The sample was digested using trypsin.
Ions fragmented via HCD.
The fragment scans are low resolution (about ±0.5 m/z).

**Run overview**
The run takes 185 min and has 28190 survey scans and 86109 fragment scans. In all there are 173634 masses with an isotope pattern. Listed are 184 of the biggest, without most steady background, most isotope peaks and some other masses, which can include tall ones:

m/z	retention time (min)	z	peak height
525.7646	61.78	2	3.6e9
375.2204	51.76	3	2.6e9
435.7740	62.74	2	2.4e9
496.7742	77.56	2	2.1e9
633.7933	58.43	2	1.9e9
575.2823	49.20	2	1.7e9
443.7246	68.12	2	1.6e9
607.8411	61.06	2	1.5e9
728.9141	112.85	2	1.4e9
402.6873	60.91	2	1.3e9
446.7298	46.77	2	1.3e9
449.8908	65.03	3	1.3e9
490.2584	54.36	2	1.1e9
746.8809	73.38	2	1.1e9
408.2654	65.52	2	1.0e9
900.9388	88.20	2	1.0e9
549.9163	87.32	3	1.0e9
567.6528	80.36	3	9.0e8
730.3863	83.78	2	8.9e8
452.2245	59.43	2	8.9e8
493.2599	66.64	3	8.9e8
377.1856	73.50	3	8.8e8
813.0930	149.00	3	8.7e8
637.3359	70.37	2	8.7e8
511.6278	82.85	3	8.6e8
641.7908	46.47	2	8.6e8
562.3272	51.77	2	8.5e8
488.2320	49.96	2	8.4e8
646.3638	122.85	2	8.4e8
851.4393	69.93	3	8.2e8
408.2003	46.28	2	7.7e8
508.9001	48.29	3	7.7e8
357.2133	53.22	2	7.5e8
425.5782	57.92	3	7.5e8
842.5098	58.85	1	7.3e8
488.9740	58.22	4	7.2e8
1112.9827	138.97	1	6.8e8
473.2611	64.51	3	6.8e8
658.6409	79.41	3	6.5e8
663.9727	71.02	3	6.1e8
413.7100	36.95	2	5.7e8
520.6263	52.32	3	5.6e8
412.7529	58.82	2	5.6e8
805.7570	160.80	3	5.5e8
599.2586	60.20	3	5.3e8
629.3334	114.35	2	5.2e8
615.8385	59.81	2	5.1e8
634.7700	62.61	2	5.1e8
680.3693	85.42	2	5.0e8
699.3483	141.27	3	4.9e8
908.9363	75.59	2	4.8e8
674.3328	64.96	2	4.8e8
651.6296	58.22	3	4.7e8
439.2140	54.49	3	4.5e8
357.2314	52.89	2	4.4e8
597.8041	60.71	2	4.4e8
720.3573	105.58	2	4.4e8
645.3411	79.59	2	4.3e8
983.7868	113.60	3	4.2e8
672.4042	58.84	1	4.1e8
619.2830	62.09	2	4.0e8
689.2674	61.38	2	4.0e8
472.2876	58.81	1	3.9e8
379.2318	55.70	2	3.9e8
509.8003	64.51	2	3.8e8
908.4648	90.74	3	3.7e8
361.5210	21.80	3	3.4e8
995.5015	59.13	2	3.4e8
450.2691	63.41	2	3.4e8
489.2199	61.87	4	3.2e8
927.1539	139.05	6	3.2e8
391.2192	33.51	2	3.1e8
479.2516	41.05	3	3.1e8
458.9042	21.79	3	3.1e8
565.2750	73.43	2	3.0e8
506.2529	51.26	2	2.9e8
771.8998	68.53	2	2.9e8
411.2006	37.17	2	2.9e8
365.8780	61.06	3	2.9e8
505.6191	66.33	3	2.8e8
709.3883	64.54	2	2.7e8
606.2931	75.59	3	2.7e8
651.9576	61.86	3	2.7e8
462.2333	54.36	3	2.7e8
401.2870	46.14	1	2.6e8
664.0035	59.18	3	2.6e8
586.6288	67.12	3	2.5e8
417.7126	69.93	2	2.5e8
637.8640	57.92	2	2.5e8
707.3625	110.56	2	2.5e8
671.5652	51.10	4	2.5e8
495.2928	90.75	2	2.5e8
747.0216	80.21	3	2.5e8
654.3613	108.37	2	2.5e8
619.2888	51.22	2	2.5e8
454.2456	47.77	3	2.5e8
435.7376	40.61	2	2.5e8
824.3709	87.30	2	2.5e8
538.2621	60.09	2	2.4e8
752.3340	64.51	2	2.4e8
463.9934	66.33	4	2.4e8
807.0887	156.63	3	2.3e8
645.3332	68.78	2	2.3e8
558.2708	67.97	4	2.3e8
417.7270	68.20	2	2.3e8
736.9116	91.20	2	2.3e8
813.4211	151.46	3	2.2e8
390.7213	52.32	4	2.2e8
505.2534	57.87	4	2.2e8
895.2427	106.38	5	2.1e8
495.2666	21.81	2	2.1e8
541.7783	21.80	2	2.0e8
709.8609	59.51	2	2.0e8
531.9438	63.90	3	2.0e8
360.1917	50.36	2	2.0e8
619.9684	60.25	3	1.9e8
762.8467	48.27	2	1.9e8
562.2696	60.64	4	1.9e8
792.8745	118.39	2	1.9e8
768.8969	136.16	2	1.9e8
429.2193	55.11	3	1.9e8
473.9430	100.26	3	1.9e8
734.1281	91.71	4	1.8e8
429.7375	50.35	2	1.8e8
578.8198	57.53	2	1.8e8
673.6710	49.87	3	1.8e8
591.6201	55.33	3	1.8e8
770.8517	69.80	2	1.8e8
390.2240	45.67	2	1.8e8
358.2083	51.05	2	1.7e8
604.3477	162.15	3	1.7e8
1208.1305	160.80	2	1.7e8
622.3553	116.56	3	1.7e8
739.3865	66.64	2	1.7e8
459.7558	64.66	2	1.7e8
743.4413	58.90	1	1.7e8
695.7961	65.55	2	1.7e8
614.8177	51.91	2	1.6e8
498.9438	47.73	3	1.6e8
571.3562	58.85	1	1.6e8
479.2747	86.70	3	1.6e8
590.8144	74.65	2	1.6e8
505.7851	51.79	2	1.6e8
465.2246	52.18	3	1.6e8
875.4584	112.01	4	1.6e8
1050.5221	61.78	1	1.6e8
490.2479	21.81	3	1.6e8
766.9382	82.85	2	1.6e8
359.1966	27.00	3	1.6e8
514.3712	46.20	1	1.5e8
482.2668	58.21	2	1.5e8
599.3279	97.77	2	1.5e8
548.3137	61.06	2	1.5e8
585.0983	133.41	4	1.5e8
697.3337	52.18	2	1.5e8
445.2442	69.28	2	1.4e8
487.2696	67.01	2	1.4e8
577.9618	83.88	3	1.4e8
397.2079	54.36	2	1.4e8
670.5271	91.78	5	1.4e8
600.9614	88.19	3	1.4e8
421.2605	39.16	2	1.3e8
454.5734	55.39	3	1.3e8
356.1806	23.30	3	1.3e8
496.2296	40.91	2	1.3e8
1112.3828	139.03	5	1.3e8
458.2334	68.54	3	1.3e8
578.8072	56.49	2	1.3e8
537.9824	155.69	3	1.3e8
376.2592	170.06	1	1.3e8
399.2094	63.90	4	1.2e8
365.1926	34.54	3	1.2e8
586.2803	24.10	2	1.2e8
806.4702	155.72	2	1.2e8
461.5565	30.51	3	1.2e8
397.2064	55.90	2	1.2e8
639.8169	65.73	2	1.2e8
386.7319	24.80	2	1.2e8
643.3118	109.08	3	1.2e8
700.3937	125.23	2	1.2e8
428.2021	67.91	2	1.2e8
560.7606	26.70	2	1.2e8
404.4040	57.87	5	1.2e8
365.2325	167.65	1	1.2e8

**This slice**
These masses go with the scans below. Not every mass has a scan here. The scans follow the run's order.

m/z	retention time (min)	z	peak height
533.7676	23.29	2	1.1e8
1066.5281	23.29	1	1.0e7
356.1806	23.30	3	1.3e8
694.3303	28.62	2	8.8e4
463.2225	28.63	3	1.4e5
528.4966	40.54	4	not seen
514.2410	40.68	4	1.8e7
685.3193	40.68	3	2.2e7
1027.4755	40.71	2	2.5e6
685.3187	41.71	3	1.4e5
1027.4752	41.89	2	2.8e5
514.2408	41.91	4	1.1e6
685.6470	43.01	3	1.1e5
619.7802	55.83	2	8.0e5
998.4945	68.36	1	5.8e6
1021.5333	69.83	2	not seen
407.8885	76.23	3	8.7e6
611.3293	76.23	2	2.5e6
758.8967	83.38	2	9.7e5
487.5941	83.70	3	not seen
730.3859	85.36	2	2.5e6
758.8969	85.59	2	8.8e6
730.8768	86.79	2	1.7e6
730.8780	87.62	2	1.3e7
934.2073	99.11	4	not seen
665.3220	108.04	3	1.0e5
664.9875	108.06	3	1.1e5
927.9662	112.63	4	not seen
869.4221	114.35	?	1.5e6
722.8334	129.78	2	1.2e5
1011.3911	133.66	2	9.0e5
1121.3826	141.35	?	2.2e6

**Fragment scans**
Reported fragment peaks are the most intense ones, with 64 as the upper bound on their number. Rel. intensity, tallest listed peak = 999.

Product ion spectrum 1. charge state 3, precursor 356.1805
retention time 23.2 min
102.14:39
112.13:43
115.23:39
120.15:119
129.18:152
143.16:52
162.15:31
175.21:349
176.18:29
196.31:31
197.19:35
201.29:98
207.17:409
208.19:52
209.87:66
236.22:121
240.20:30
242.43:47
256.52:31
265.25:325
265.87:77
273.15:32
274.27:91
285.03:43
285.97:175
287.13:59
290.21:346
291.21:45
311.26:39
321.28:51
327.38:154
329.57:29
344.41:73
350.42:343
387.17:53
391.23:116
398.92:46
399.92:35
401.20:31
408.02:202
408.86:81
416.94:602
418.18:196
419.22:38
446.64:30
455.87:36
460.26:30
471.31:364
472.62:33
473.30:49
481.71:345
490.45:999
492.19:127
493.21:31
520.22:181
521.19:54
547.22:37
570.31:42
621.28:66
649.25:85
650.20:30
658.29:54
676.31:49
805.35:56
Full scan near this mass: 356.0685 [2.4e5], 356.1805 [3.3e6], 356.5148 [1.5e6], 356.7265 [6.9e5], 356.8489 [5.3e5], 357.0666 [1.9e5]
Interpreted peaks:
175.21: y_1 +R
290.21: y_2 +D
547.22: y_4 +EK
274.27: y_4++
676.31: y_5 +E
416.94: y_6++ +R
490.45: y_7++ +F
327.38: y_7+++
391.23: b_3 +SFR
520.22: b_4 +E
649.25: b_5 +E
265.25: y_4-H2O++
207.17: a_2
408.02: y_6-H2O++ or y_6-NH3++
350.42: p-H2O+++
120.15: imm F
521.19: b_4 M+1
650.20: b_5 M+1
Best hit: SFREEKDR (prob. 99%)

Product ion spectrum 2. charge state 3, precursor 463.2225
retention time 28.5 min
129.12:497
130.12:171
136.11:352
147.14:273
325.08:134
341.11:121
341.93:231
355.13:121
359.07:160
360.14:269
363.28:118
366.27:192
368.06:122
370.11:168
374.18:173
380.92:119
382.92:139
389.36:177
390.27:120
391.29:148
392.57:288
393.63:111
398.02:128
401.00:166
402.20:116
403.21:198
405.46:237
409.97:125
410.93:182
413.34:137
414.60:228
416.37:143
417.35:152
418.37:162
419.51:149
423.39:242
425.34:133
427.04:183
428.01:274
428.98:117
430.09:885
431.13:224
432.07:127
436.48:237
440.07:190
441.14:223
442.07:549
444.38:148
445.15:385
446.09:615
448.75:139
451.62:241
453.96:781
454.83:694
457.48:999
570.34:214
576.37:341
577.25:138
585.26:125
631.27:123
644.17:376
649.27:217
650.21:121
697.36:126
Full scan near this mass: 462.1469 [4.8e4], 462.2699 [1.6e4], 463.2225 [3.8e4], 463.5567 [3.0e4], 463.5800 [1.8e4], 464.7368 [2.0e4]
Interpreted peaks:
147.14: y_1 +K
374.18: y_3 +KV
576.37: y_5 +SD
428.01: y_7++ +DY
570.34: y_9++ +RE
644.17: y_10++ +M[+15.9949]
649.27: b_5
325.08: b_5++
129.12: y_1-H2O
457.48: p-H2O+++
136.11: imm Y
577.25: y_5 M+1
650.21: b_5 M+1
Best hit: TM[+15.9949]REDYSDKVK (prob. 99%)

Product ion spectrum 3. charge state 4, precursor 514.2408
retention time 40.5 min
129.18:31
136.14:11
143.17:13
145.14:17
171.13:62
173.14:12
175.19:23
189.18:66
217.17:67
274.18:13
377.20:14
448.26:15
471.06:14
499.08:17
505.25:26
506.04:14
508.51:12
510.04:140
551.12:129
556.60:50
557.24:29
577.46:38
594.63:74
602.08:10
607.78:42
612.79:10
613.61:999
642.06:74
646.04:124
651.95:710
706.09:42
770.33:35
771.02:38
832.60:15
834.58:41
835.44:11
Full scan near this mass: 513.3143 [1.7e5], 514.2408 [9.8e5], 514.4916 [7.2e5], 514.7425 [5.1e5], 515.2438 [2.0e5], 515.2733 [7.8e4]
Interpreted peaks:
175.19: y_1 +R
577.46: y_10++
642.06: y_11++ +E
706.09: y_12++ +K
770.33: y_13++ +E
834.58: y_14++ +Q
594.63: y_15+++ +L
651.95: y_17+++ +DG
217.17: b_2 +TD
613.61: y_16+++ or b_11-H2O++
646.04: y_17-H2O+++ or y_17-NH3+++
510.04: p-H2O++++
Best hit: TDGLQEKEEGREAYASDR (prob. 99%)

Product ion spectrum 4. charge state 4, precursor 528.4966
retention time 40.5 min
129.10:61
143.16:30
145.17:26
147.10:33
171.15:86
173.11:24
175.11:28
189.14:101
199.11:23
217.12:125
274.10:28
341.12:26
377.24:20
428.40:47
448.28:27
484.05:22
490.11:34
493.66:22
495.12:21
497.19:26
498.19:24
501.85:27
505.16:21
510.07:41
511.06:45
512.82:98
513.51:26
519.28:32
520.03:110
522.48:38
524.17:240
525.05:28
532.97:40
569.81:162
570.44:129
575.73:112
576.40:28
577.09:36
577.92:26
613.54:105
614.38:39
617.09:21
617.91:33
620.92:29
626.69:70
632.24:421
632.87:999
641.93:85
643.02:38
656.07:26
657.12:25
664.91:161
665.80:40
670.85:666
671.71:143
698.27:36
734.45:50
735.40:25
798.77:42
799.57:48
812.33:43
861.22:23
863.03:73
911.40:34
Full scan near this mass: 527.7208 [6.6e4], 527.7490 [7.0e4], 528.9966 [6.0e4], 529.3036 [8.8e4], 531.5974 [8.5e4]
Compared with scan 3, this peptide measures about 57.02 Da heavier. The peaks in common include scan 3's b_2 and y_1. Shifted by that mass, divided by the ion's charge: that scan's y_12++ to 734.45, y_14++ to 863.03, y_15+++ to 613.54, y_17+++ to 670.85.
Interpreted peaks:
175.11: y_1 +R
377.24: y_3 +SD
448.28: y_4 +A
512.82: y_9++
734.45: y_12++ +K[+57.0215]EE
863.03: y_14++ +QE
575.73: y_14+++
613.54: y_15+++ +L
632.24: y_16+++ +G
670.85: y_17+++ +D
217.12: b_2 +TD
274.10: b_3 +G
569.81: y_14-H2O+++
199.11: b_2-H2O
497.19: b_5-H2O
189.14: a_2 or y_3++
641.93: y_11++ or b_11-H2O++
524.17: p-H2O++++
Best hit: TDGLQEK[+57.0215]EEGREAYASDR (prob. 70%)

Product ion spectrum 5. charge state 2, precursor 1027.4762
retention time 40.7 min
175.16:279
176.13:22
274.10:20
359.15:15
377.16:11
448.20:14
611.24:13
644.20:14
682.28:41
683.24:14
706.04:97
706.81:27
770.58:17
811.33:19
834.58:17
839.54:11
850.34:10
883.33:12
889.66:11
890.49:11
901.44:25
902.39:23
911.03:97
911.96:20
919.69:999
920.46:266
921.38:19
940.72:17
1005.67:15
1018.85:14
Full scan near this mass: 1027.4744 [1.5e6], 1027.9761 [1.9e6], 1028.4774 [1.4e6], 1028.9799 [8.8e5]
Interpreted peaks:
175.16: y_1 +R
377.16: y_3 +SD
448.20: y_4 +A
611.24: y_5 +Y
682.28: y_6 +A
811.33: y_7 +E
706.04: y_12++
919.69: y_16++
274.10: b_3 +TDG
901.44: b_8
683.24: y_6 M+1
Best hit: TDGLQEKEEGREAYASDR (prob. 99%)

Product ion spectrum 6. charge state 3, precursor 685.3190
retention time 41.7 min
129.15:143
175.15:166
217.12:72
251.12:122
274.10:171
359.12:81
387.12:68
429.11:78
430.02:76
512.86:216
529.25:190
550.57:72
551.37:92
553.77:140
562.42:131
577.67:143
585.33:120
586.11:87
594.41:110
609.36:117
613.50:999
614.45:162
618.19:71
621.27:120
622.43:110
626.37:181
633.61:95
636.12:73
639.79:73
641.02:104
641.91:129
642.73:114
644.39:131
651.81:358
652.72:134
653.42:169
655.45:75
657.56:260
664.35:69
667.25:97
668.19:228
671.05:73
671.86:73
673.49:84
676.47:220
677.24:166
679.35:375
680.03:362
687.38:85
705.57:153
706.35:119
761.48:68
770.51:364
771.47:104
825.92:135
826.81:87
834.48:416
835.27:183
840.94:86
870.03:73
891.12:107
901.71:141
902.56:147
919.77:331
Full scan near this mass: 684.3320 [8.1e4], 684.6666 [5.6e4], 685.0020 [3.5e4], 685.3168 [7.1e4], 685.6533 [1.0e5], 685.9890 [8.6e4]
The same neutral mass as scan 3, in a different charge state. Recurring here: that scan's b_2, y_1, y_10++, y_11++, y_13++, y_14++ and y_17+++.
Interpreted peaks:
175.15: y_1 +R
512.86: y_9++
577.67: y_10++ +E
641.91: y_11++ +E
770.51: y_13++ +EK
834.48: y_14++ +Q
891.12: y_15++ +L
919.77: y_16++ +G
651.81: y_17+++ +D
217.12: b_2 +TD
274.10: b_3 +G
387.12: b_4 +L
644.39: b_6 +QE
664.35: y_6-H2O
761.48: y_13-H2O++
626.37: b_6-H2O
594.41: y_15+++ or y_5-NH3
613.50: y_16+++ or b_11-H2O++
679.35: p-H2O+++
Best hit: TDGLQEKEEGREAYASDR (prob. 99%)

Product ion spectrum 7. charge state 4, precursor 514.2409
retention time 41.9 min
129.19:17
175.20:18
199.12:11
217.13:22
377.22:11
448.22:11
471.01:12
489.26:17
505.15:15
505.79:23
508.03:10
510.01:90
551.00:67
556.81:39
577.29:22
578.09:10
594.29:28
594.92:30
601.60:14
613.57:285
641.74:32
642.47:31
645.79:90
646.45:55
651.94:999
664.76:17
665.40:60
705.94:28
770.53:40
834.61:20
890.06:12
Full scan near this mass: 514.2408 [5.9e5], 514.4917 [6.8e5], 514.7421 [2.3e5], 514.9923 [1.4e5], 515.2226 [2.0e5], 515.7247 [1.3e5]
Same precursor as scan 3. The peaks in common include scan 3's b_2, y_10++, y_11++, y_12++, y_13++ and y_17+++.
Interpreted peaks:
577.29: y_10++
641.74: y_11++ +E
705.94: y_12++ +K
770.53: y_13++ +E
556.81: y_14+++ +Q
651.94: y_17+++ +DGL
217.13: b_2 +TD
665.40: y_6-NH3
645.79: y_17-H2O+++
613.57: y_16+++ or b_11-H2O++
510.01: p-H2O++++
Best hit: TDGLQEKEEGREAYASDR (prob. 99%)

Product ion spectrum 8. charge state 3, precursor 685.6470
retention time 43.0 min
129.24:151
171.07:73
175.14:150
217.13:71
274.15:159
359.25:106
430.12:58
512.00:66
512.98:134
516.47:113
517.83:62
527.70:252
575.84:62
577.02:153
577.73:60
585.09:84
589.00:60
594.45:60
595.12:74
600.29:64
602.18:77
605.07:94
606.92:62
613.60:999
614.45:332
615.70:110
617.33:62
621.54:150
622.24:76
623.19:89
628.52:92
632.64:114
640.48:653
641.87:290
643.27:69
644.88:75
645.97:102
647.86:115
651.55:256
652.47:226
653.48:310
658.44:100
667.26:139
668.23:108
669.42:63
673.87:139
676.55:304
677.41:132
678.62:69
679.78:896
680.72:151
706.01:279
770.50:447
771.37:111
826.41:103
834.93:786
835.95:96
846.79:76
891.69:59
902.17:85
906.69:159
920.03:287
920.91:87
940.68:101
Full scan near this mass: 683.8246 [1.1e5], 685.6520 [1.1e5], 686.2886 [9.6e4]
Against scan 5, this peptide measures about 0.98 Da heavier. Recurring here: scan 5's b_3, y_1, y_12++ and y_16++.
Interpreted peaks:
175.14: y_1 +R
512.98: y_9++
641.87: y_11++ +EE
706.01: y_12++ +K
770.50: y_13++ +E
834.93: y_14++ +Q[+0.9840]
891.69: y_15++ +L
920.03: y_16++ +G
217.13: b_2 +TD
274.15: b_3 +G
516.47: b_9++
623.19: b_11++ +GR
430.12: y_4-H2O
617.33: a_6
359.25: y_3-H2O or a_4
613.60: y_16+++ or b_11-H2O++
679.78: p-H2O+++
Best hit: TDGLQ[+0.9840]EKEEGREAYASDR (prob. 98%)

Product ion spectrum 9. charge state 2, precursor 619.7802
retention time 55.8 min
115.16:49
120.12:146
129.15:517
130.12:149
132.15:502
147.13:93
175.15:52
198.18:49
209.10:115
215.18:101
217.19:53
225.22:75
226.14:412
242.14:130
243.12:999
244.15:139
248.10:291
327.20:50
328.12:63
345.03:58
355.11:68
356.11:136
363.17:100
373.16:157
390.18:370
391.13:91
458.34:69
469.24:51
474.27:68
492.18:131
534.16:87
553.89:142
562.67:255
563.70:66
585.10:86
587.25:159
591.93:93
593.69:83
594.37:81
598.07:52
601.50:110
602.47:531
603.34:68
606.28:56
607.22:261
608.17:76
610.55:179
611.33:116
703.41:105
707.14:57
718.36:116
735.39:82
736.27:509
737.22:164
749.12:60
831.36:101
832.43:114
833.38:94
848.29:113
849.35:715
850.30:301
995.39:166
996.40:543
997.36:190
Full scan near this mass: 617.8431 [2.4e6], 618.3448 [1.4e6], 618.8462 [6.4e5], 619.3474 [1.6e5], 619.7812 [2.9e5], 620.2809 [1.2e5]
Interpreted peaks:
147.13: y_1 +K
248.10: y_2 +T
363.17: y_3 +D
492.18: y_4 +E
607.22: y_5 +N[+0.9840]
736.27: y_6 +E
849.35: y_7 +L
996.40: y_8 +F
562.67: y_9++ +Q
243.12: b_2 +NQ
390.18: b_3 +F
129.15: y_1-H2O
474.27: y_4-H2O
831.36: y_7-H2O
553.89: y_9-H2O++
226.14: b_2-NH3
373.16: b_3-NH3
215.18: a_2
120.12: imm F
391.13: b_3 M+1
608.17: y_5 M+1
737.22: y_6 M+1
850.30: y_7 M+1
997.36: y_8 M+1
Best hit: NQFLEN[+0.9840]EDTK (prob. 99%)

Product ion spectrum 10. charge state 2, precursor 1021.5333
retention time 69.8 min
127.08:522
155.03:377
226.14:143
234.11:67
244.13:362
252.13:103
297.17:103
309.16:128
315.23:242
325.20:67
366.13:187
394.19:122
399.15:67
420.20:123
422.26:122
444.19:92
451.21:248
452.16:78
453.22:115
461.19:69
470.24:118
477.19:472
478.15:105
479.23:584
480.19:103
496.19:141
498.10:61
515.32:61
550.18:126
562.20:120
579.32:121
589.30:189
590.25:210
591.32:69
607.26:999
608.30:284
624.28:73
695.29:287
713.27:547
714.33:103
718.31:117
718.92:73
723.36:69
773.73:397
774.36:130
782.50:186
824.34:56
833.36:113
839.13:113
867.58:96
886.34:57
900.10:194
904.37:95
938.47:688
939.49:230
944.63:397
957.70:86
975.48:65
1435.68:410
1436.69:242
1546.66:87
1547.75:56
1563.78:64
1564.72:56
Interpreted peaks:
244.13: y_2 +PK
315.23: y_3 +A
444.19: y_4 +E
515.32: y_5 +A
713.27: y_7 +PT
938.47: y_9 +PK
1435.68: y_14
718.31: y_14++
1563.78: y_15 +Q
782.50: y_15++
839.13: y_16++ +I
867.58: y_17++ +G
944.63: y_19++ +PG
155.03: b_2 +GP
252.13: b_3 +P
309.16: b_4 +G
366.13: b_5 +G
479.23: b_6 +I
607.26: b_7 +Q
833.36: b_9 +PE
904.37: b_10 +A
975.48: b_11 +A
900.10: b_19++
226.14: y_2-H2O
297.17: y_3-H2O
498.10: y_5-NH3
695.29: y_7-H2O
824.34: y_8-NH3
1546.66: y_15-NH3
234.11: b_3-H2O
461.19: b_6-H2O
589.30: b_7-H2O
590.25: b_7-NH3
886.34: b_10-H2O
127.08: a_2
451.21: a_6
579.32: a_7
480.19: b_6 M+1
591.32: b_7-NH3 M+1
608.30: b_7 M+1
714.33: y_7 M+1
939.49: y_9 M+1
1436.69: y_14 M+1
1547.75: y_15-NH3 M+1
1564.72: y_15 M+1
Best hit: GPPGGIQPEAAEPKPTAEAPK (prob. 99%)

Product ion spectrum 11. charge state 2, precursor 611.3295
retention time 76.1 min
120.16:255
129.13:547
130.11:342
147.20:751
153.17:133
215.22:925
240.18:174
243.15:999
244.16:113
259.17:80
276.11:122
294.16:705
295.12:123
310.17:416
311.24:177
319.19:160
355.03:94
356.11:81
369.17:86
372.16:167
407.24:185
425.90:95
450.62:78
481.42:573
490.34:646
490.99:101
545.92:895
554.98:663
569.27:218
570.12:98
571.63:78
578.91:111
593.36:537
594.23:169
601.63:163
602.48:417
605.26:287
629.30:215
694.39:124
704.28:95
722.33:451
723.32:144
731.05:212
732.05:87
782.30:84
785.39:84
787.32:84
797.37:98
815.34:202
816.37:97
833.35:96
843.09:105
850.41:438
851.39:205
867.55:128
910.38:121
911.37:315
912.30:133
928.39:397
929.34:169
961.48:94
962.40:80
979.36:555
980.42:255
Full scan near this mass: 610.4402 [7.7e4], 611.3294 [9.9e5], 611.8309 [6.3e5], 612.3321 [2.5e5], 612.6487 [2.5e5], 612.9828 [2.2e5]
Interpreted peaks:
147.20: y_1 +K
294.16: y_2 +F
407.24: y_3 +L
593.36: y_4 +W
722.33: y_5 +E
850.41: y_6 +K
425.90: y_6++
979.36: y_7 +E
490.34: y_7++
554.98: y_8++ +E
243.15: b_2 +LE
372.16: b_3 +E
629.30: b_5 +KE
815.34: b_6 +W
928.39: b_7 +L
129.13: y_1-H2O
276.11: y_2-H2O
961.48: y_7-H2O
797.37: b_6-H2O
910.38: b_7-H2O
215.22: a_2
602.48: p-H2O++
120.16: imm F
594.23: y_4 M+1
723.32: y_5 M+1
816.37: b_6 M+1
851.39: y_6 M+1
929.34: b_7 M+1
980.42: y_7 M+1
Best hit: LEEKEWLFK (prob. 99%)

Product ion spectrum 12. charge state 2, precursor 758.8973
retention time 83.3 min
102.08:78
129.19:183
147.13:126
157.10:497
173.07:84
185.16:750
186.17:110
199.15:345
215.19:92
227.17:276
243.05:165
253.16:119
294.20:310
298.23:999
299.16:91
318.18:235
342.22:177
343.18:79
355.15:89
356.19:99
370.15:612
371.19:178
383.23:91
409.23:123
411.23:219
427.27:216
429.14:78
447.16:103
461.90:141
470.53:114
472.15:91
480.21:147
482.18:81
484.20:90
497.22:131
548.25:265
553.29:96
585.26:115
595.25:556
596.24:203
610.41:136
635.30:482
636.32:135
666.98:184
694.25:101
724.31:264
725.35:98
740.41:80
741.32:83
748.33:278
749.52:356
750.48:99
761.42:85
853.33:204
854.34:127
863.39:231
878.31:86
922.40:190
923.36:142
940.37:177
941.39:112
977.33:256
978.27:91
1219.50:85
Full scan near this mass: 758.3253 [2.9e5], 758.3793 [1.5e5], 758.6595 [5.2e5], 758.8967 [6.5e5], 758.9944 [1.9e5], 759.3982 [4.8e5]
Interpreted peaks:
147.13: y_1 +K
447.16: y_3 +E[+57.0215]N
548.25: y_4 +T
635.30: y_5 +S
748.33: y_6 +L
863.39: y_7 +D
977.33: y_8 +N
1219.50: y_10 +LE
610.41: y_10++
666.98: y_11++ +L
185.16: b_2 +AI
298.23: b_3 +L
411.23: b_4 +L
243.05: y_2-H2O
429.14: y_3-H2O
157.10: a_2
383.23: a_4
749.52: p-H2O++
978.27: y_8 M+1
Best hit: AILLENDLSTE[+57.0215]NK (prob. 60%); else AILLENDLSTENK[+57.0215] (prob. 5%)
Localization is not certain.

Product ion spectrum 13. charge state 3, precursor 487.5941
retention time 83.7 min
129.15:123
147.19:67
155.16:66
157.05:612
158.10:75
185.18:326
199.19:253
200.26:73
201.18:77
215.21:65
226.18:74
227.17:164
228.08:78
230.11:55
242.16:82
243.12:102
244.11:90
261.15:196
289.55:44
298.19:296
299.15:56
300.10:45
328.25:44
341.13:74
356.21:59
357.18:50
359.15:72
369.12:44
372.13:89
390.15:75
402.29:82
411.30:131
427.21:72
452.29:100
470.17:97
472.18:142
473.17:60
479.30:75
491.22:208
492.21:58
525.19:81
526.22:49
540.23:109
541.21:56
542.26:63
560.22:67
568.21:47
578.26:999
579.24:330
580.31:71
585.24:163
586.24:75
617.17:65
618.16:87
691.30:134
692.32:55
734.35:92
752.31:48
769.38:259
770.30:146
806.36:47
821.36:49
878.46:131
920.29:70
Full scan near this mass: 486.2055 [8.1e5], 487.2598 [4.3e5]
Interpreted peaks:
147.19: y_1 +K
261.15: y_2 +N
390.15: y_3 +E
491.22: y_4 +T
578.26: y_5 +S
691.30: y_6 +L
806.36: y_7 +D
525.19: y_9++ +EN
185.18: b_2 +AI
298.19: b_3 +L
411.30: b_4 +L
540.23: b_5 +E
769.38: b_7 +ND
129.15: y_1-H2O
243.12: y_2-H2O
372.13: y_3-H2O
560.22: y_5-H2O
752.31: b_7-NH3
157.05: a_2
492.21: y_4 M+1
579.24: y_5 M+1
692.32: y_6 M+1
770.30: b_7 M+1
Best hit: AILLENDLSTENK via the M+1 peak (prob. 99%)

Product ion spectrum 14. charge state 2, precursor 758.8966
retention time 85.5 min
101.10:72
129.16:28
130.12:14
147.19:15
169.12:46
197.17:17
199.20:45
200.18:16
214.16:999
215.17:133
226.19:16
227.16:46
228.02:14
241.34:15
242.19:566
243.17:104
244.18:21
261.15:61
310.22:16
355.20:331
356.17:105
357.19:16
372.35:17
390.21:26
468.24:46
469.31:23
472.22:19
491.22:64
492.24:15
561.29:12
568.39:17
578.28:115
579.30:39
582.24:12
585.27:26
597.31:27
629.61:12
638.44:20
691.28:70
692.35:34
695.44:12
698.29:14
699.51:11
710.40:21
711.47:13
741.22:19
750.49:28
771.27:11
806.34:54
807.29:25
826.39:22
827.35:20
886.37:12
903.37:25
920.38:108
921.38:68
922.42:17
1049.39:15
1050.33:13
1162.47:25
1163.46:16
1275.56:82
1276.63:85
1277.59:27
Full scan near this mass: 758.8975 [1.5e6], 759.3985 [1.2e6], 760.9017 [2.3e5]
Interpreted peaks:
261.15: y_2 +NK
390.21: y_3 +E
491.22: y_4 +T
578.28: y_5 +S
691.28: y_6 +L
806.34: y_7 +D
920.38: y_8 +N
1162.47: y_10 +LE
1275.56: y_11 +L
638.44: y_11++
242.19: b_2 +[+57.0215]-AI
355.20: b_3 +L
468.24: b_4 +L
597.31: b_5 +E
826.39: b_7 +ND
903.37: y_8-NH3
101.10: a_1
214.16: a_2
356.17: b_3 M+1
492.24: y_4 M+1
692.35: y_6 M+1
807.29: y_7 M+1
1163.46: y_10 M+1
Best hit: [+57.0215]-AILLENDLSTENK (prob. 85%)

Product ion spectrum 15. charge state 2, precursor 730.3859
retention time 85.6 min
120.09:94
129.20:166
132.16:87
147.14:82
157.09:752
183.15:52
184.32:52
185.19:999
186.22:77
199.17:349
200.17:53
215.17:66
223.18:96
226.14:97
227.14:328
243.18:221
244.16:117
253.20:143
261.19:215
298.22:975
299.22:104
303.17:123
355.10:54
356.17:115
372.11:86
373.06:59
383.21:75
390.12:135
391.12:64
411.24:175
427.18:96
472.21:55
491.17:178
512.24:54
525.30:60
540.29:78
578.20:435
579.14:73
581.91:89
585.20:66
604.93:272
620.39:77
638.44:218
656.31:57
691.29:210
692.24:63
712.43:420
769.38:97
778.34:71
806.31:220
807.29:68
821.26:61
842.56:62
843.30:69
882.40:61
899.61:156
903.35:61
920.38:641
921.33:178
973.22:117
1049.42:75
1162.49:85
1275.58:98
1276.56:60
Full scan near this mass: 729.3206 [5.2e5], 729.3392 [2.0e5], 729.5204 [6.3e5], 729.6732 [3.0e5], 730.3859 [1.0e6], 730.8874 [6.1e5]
Compared with scan 14, the neutral mass is about 57.02 Da lighter. Recurring here: scan 14's y_4, y_5, y_6, y_7, y_8, y_10, y_11 and y_11++. Shifted by that mass: scan 14's b_2 to 185.19, b_3 to 298.22, b_4 to 411.24, b_5 to 540.29, b_7 to 769.38.
Interpreted peaks:
147.14: y_1 +K
261.19: y_2 +N
390.12: y_3 +E
491.17: y_4 +T
578.20: y_5 +S
691.29: y_6 +L
806.31: y_7 +D
920.38: y_8 +N
1049.42: y_9 +E
525.30: y_9++
1162.49: y_10 +L
581.91: y_10++
1275.58: y_11 +L
638.44: y_11++
185.19: b_2 +AI
298.22: b_3 +L
411.24: b_4 +L
540.29: b_5 +E
769.38: b_7 +ND
882.40: b_8 +L
243.18: y_2-H2O
372.11: y_3-H2O
903.35: y_8-NH3
157.09: a_2
383.21: a_4
512.24: a_5
579.14: y_5 M+1
692.24: y_6 M+1
807.29: y_7 M+1
921.33: y_8 M+1
1276.56: y_11 M+1
Best hit: AILLENDLSTENK (prob. 99%)

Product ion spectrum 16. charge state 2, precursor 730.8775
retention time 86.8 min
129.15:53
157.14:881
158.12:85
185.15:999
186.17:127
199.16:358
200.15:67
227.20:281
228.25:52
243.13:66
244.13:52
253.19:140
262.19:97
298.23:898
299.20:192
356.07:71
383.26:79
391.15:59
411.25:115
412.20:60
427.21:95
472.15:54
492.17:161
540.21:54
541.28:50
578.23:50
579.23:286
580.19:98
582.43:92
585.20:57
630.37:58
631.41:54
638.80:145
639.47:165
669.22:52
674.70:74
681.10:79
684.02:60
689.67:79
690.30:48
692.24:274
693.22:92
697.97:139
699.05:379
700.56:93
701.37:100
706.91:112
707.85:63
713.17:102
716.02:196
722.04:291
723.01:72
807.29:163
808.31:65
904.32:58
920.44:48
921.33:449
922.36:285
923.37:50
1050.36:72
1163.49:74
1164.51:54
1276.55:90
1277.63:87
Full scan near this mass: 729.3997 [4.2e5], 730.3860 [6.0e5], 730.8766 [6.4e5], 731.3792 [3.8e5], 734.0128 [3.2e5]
Relative to scan 15, this peptide measures about 0.98 Da heavier. Shared peaks include that scan's b_2, b_3, b_4, b_5 and y_11++.
Interpreted peaks:
262.19: y_2 +N[+0.9840]K
391.15: y_3 +E
492.17: y_4 +T
579.23: y_5 +S
692.24: y_6 +L
807.29: y_7 +D
921.33: y_8 +N
1050.36: y_9 +E
1163.49: y_10 +L
582.43: y_10++
1276.55: y_11 +L
638.80: y_11++
185.15: b_2 +AI
298.23: b_3 +L
411.25: b_4 +L
540.21: b_5 +E
129.15: y_1-H2O
904.32: y_8-NH3
157.14: a_2
383.26: a_4
722.04: p-H2O++
580.19: y_5 M+1
693.22: y_6 M+1
808.31: y_7 M+1
922.36: y_8 M+1
1164.51: y_10 M+1
1277.63: y_11 M+1
Best hit: AILLENDLSTEN[+0.9840]K (prob. 98%)

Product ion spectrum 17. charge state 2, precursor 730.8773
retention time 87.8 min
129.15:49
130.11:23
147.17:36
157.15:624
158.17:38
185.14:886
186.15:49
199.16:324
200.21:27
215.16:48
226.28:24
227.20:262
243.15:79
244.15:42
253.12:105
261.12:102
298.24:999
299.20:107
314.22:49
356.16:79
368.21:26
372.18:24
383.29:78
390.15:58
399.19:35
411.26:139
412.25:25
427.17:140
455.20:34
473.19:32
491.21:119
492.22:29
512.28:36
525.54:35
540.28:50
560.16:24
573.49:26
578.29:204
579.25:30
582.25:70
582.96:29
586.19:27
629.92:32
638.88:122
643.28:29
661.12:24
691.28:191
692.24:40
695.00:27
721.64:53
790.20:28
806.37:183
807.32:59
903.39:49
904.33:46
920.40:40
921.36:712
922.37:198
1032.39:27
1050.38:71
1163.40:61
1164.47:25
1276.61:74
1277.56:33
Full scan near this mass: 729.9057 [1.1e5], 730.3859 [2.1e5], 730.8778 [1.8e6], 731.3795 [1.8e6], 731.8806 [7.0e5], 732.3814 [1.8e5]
The same precursor as scan 16. A modification may sit on another residue here, which would move the fragments between the two sites. Shared peaks include scan 16's b_3, b_4, b_5, y_8, y_9, y_10++, y_11 and y_11++.
Interpreted peaks:
147.17: y_1 +K
261.12: y_2 +N
390.15: y_3 +E
491.21: y_4 +T
578.29: y_5 +S
691.28: y_6 +L
806.37: y_7 +D
921.36: y_8 +N[+0.9840]
1050.38: y_9 +E
582.25: y_10++ +L
1276.61: y_11 +L
638.88: y_11++
185.14: b_2 +AI
298.24: b_3 +L
411.26: b_4 +L
540.28: b_5 +E
129.15: y_1-H2O
243.15: y_2-H2O
372.18: y_3-H2O
473.19: y_4-H2O
560.16: y_5-H2O
903.39: y_8-H2O
1032.39: y_9-H2O
157.15: a_2
383.29: a_4
512.28: a_5
412.25: b_4 M+1
492.22: y_4 M+1
579.25: y_5 M+1
692.24: y_6 M+1
807.32: y_7 M+1
922.37: y_8 M+1
1277.56: y_11 M+1
Best hit: AILLEN[+0.9840]DLSTENK (prob. 95%)

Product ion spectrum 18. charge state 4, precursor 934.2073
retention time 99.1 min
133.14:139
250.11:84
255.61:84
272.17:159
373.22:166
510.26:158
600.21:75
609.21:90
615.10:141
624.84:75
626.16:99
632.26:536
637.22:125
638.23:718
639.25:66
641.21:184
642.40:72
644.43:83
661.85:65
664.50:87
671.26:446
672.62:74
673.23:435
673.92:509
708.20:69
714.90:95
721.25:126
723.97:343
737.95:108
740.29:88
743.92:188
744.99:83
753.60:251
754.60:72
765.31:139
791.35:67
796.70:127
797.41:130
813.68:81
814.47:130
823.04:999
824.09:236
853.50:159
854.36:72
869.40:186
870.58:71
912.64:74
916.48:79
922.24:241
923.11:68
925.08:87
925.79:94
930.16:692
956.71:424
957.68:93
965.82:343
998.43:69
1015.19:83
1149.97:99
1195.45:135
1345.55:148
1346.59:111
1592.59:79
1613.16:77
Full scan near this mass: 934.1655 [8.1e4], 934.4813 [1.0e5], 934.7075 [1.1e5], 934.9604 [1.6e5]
Interpreted peaks:
272.17: y_2 +PR
373.22: y_3 +T
510.26: y_4 +H
641.21: y_5 +M
740.29: y_6 +V
869.40: y_7 +E
998.43: y_8 +E
624.84: y_10++ +SY
1345.55: y_11 +P
673.23: y_11++
753.60: y_12++ +C[+57.0215]
1592.59: y_13 +S
853.50: y_14++ +L
721.25: b_7
723.97: b_14++
823.04: b_16++ +PT
922.24: b_18++ +PT
615.10: b_18+++
965.82: b_19++ +S
1015.19: b_20++ +V
743.92: b_22+++ +LS
1195.45: b_23++ +C[+57.0215]
255.61: y_4++ or b_5++
714.90: b_21+++ or b_14-H2O++
796.70: y_21+++ or y_13++
956.71: b_19-H2O++ or y_26-H2O+++
642.40: y_5 M+1
870.58: y_7 M+1
1346.59: y_11 M+1
Best hit: PASPRPDQSRPTGVPTPTSVLSC[+57.0215]PSYEEVMHTPR (prob. 99%)

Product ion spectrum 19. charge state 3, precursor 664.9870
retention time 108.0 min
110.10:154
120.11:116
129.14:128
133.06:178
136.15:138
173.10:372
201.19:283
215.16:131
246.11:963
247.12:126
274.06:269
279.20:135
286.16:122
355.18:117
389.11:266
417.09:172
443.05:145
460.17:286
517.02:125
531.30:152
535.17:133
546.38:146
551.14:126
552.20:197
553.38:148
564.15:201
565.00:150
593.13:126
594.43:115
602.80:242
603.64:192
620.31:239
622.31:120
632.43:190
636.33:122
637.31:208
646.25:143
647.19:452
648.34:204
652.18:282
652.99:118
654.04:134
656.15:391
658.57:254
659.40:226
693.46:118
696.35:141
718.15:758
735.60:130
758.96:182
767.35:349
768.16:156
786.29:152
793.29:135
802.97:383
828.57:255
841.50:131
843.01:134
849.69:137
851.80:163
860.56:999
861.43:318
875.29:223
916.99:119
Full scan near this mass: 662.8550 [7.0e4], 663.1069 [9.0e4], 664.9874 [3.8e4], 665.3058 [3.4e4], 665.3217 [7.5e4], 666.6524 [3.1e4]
Interpreted peaks:
696.35: y_5
546.38: y_9++
602.80: y_10++ +L
718.15: y_12++ +MV
767.35: y_13++ +V
802.97: y_14++ +A
860.56: y_15++ +D
916.99: y_16++ +I
274.06: b_2 +C[+57.0215]I
389.11: b_3 +D
460.17: b_4 +A
133.06: a_1
246.11: a_2
110.10: imm H
120.11: imm F
Best hit: C[+57.0215]IDAVMVLGNSHLFM[+15.9949]NR (prob. 99%)

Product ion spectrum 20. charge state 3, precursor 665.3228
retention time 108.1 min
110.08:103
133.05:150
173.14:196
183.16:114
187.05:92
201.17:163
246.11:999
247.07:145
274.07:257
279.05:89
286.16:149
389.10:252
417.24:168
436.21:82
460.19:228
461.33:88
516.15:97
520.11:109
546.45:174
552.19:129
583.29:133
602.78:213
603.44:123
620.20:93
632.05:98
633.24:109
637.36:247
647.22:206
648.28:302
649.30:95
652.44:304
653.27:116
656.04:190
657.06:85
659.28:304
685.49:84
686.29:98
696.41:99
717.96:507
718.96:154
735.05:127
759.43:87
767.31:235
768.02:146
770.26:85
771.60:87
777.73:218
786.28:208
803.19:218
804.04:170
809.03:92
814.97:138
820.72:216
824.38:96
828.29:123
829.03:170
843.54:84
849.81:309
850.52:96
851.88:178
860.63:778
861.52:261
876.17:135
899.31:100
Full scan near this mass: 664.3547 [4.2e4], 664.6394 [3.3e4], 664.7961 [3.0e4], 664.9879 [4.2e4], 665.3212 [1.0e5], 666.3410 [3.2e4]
Interpreted peaks:
436.21: y_3 +M[+15.9949]NR
583.29: y_4 +F
696.41: y_5 +L
546.45: y_9++
602.78: y_10++ +L
652.44: y_11++ +V
717.96: y_12++ +M
767.31: y_13++ +V
803.19: y_14++ +A
860.63: y_15++ +D
274.07: b_2 +C[+57.0215]I
389.10: b_3 +D
460.19: b_4 +A
133.05: a_1
246.11: a_2
659.28: p-H2O+++
110.08: imm H
461.33: b_4 M+1
Best hit: C[+57.0215]IDAVMVLGNSHLFM[+15.9949]NR via the M+1 peak (prob. 99%)

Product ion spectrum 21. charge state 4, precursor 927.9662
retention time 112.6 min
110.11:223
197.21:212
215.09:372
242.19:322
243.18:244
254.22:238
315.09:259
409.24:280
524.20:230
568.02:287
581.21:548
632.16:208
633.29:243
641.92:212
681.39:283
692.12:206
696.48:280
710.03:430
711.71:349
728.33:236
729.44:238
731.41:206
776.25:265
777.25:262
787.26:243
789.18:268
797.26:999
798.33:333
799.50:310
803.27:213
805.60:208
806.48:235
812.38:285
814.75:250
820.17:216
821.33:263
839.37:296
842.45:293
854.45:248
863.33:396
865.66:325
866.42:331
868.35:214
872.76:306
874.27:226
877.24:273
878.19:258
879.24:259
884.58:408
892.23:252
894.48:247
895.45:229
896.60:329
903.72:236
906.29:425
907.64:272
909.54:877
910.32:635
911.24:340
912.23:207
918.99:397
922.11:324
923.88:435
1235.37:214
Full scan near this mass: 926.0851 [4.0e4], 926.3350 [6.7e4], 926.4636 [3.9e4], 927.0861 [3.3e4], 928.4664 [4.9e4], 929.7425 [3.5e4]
Interpreted peaks:
409.24: y_3 +YAR
524.20: y_4 +D
581.21: y_5 +G
797.26: y_7 +SE
910.32: y_8 +L
242.19: b_2 or b_4++
839.37: y_16++ or a_7
110.11: imm H
798.33: y_7 M+1
911.24: y_8 M+1
Best hit: IQLQQQQQQSC[+57.0215]QHLGLLTPVGVGEQLSEGDYAR (prob. 90%)

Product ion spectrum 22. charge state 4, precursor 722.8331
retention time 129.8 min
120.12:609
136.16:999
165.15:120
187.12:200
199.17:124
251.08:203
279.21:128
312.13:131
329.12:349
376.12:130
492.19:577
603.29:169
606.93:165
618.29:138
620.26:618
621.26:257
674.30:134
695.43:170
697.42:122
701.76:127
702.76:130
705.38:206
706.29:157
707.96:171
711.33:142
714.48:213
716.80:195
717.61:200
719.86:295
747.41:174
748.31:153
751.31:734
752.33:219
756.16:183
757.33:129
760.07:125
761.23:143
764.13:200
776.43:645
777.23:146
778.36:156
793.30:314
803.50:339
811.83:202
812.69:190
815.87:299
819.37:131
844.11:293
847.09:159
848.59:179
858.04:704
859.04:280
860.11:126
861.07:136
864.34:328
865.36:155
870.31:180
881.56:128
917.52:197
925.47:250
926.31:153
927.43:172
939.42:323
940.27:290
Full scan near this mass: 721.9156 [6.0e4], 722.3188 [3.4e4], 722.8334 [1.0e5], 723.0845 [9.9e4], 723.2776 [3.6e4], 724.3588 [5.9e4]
Interpreted peaks:
329.12: y_3 +PGR
165.15: y_3++
492.19: y_4 +Y
620.26: y_5 +Q
751.31: y_6 +M
376.12: y_6++
864.34: y_7 +L
251.08: b_2 +IH
756.16: b_6
719.86: b_11++
776.43: b_12++ +L
858.04: b_13++ +Y
939.42: b_14++ +Y
120.12: imm F
136.16: imm Y
621.26: y_5 M+1
752.33: y_6 M+1
865.36: y_7 M+1
Best hit: IHC[+57.0215]ETDEKDFYLYYFLMQYPGR (prob. 98%)

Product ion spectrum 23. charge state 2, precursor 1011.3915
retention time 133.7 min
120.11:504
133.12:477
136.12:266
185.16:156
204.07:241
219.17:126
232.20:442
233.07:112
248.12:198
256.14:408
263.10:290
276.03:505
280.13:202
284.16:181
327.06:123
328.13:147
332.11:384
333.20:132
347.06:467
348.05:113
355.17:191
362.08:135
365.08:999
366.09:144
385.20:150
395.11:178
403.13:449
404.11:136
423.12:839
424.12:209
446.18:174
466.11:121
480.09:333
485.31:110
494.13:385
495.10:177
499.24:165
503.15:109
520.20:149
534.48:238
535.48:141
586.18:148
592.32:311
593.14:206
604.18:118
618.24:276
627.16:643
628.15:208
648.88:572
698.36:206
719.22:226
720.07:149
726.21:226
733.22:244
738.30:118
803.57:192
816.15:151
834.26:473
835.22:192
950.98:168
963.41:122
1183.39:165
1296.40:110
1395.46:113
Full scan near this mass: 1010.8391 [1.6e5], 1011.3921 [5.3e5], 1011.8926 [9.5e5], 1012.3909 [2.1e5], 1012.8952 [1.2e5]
Interpreted peaks:
365.08: y_3 +C[+57.0215]AD
480.09: y_4 +D
627.16: y_5 +F
726.21: y_6 +V
446.18: b_4
604.18: b_6 +SA
719.22: b_7 +D
834.26: b_8 +D
1183.39: b_11 +YAD
1296.40: b_12 +L
1395.46: b_13 +V
347.06: y_3-H2O
586.18: b_6-H2O
816.15: b_8-H2O
120.11: imm F
136.12: imm Y
366.09: y_3 M+1
628.15: y_5 M+1
835.22: b_8 M+1
Best hit: TPSC[+57.0215]SADDYADLVFDC[+57.0215]AD (prob. 99%)

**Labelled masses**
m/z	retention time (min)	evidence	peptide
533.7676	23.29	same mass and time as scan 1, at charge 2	SFREEKDR
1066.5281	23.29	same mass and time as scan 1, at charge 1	SFREEKDR
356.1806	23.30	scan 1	SFREEKDR
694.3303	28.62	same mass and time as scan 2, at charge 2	TM[+15.9949]REDYSDKVK
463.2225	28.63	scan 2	TM[+15.9949]REDYSDKVK
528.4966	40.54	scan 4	TDGLQEK[+57.0215]EEGREAYASDR (uncertain)
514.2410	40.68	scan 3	TDGLQEKEEGREAYASDR
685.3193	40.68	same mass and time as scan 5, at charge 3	TDGLQEKEEGREAYASDR
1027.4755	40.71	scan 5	TDGLQEKEEGREAYASDR
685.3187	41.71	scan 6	TDGLQEKEEGREAYASDR
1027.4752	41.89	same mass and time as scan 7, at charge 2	TDGLQEKEEGREAYASDR
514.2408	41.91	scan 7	TDGLQEKEEGREAYASDR
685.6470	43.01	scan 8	TDGLQ[+0.9840]EKEEGREAYASDR
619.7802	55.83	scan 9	NQFLEN[+0.9840]EDTK
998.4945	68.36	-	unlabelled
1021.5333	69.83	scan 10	GPPGGIQPEAAEPKPTAEAPK
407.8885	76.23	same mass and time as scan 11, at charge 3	LEEKEWLFK
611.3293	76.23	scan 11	LEEKEWLFK
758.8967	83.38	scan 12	AILLENDLSTE[+57.0215]NK (uncertain)
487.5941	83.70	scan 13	AILLENDLSTENK via the M+1 peak
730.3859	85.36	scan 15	AILLENDLSTENK
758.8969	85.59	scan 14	[+57.0215]-AILLENDLSTENK
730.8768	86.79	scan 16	AILLENDLSTEN[+0.9840]K
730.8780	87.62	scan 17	AILLEN[+0.9840]DLSTENK
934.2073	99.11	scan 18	PASPRPDQSRPTGVPTPTSVLSC[+57.0215]PSYEEVMHTPR
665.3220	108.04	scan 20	C[+57.0215]IDAVMVLGNSHLFM[+15.9949]NR via the M+1 peak
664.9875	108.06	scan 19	C[+57.0215]IDAVMVLGNSHLFM[+15.9949]NR
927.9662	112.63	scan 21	IQLQQQQQQSC[+57.0215]QHLGLLTPVGVGEQLSEGDYAR
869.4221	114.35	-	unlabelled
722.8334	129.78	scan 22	IHC[+57.0215]ETDEKDFYLYYFLMQYPGR
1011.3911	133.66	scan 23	TPSC[+57.0215]SADDYADLVFDC[+57.0215]AD
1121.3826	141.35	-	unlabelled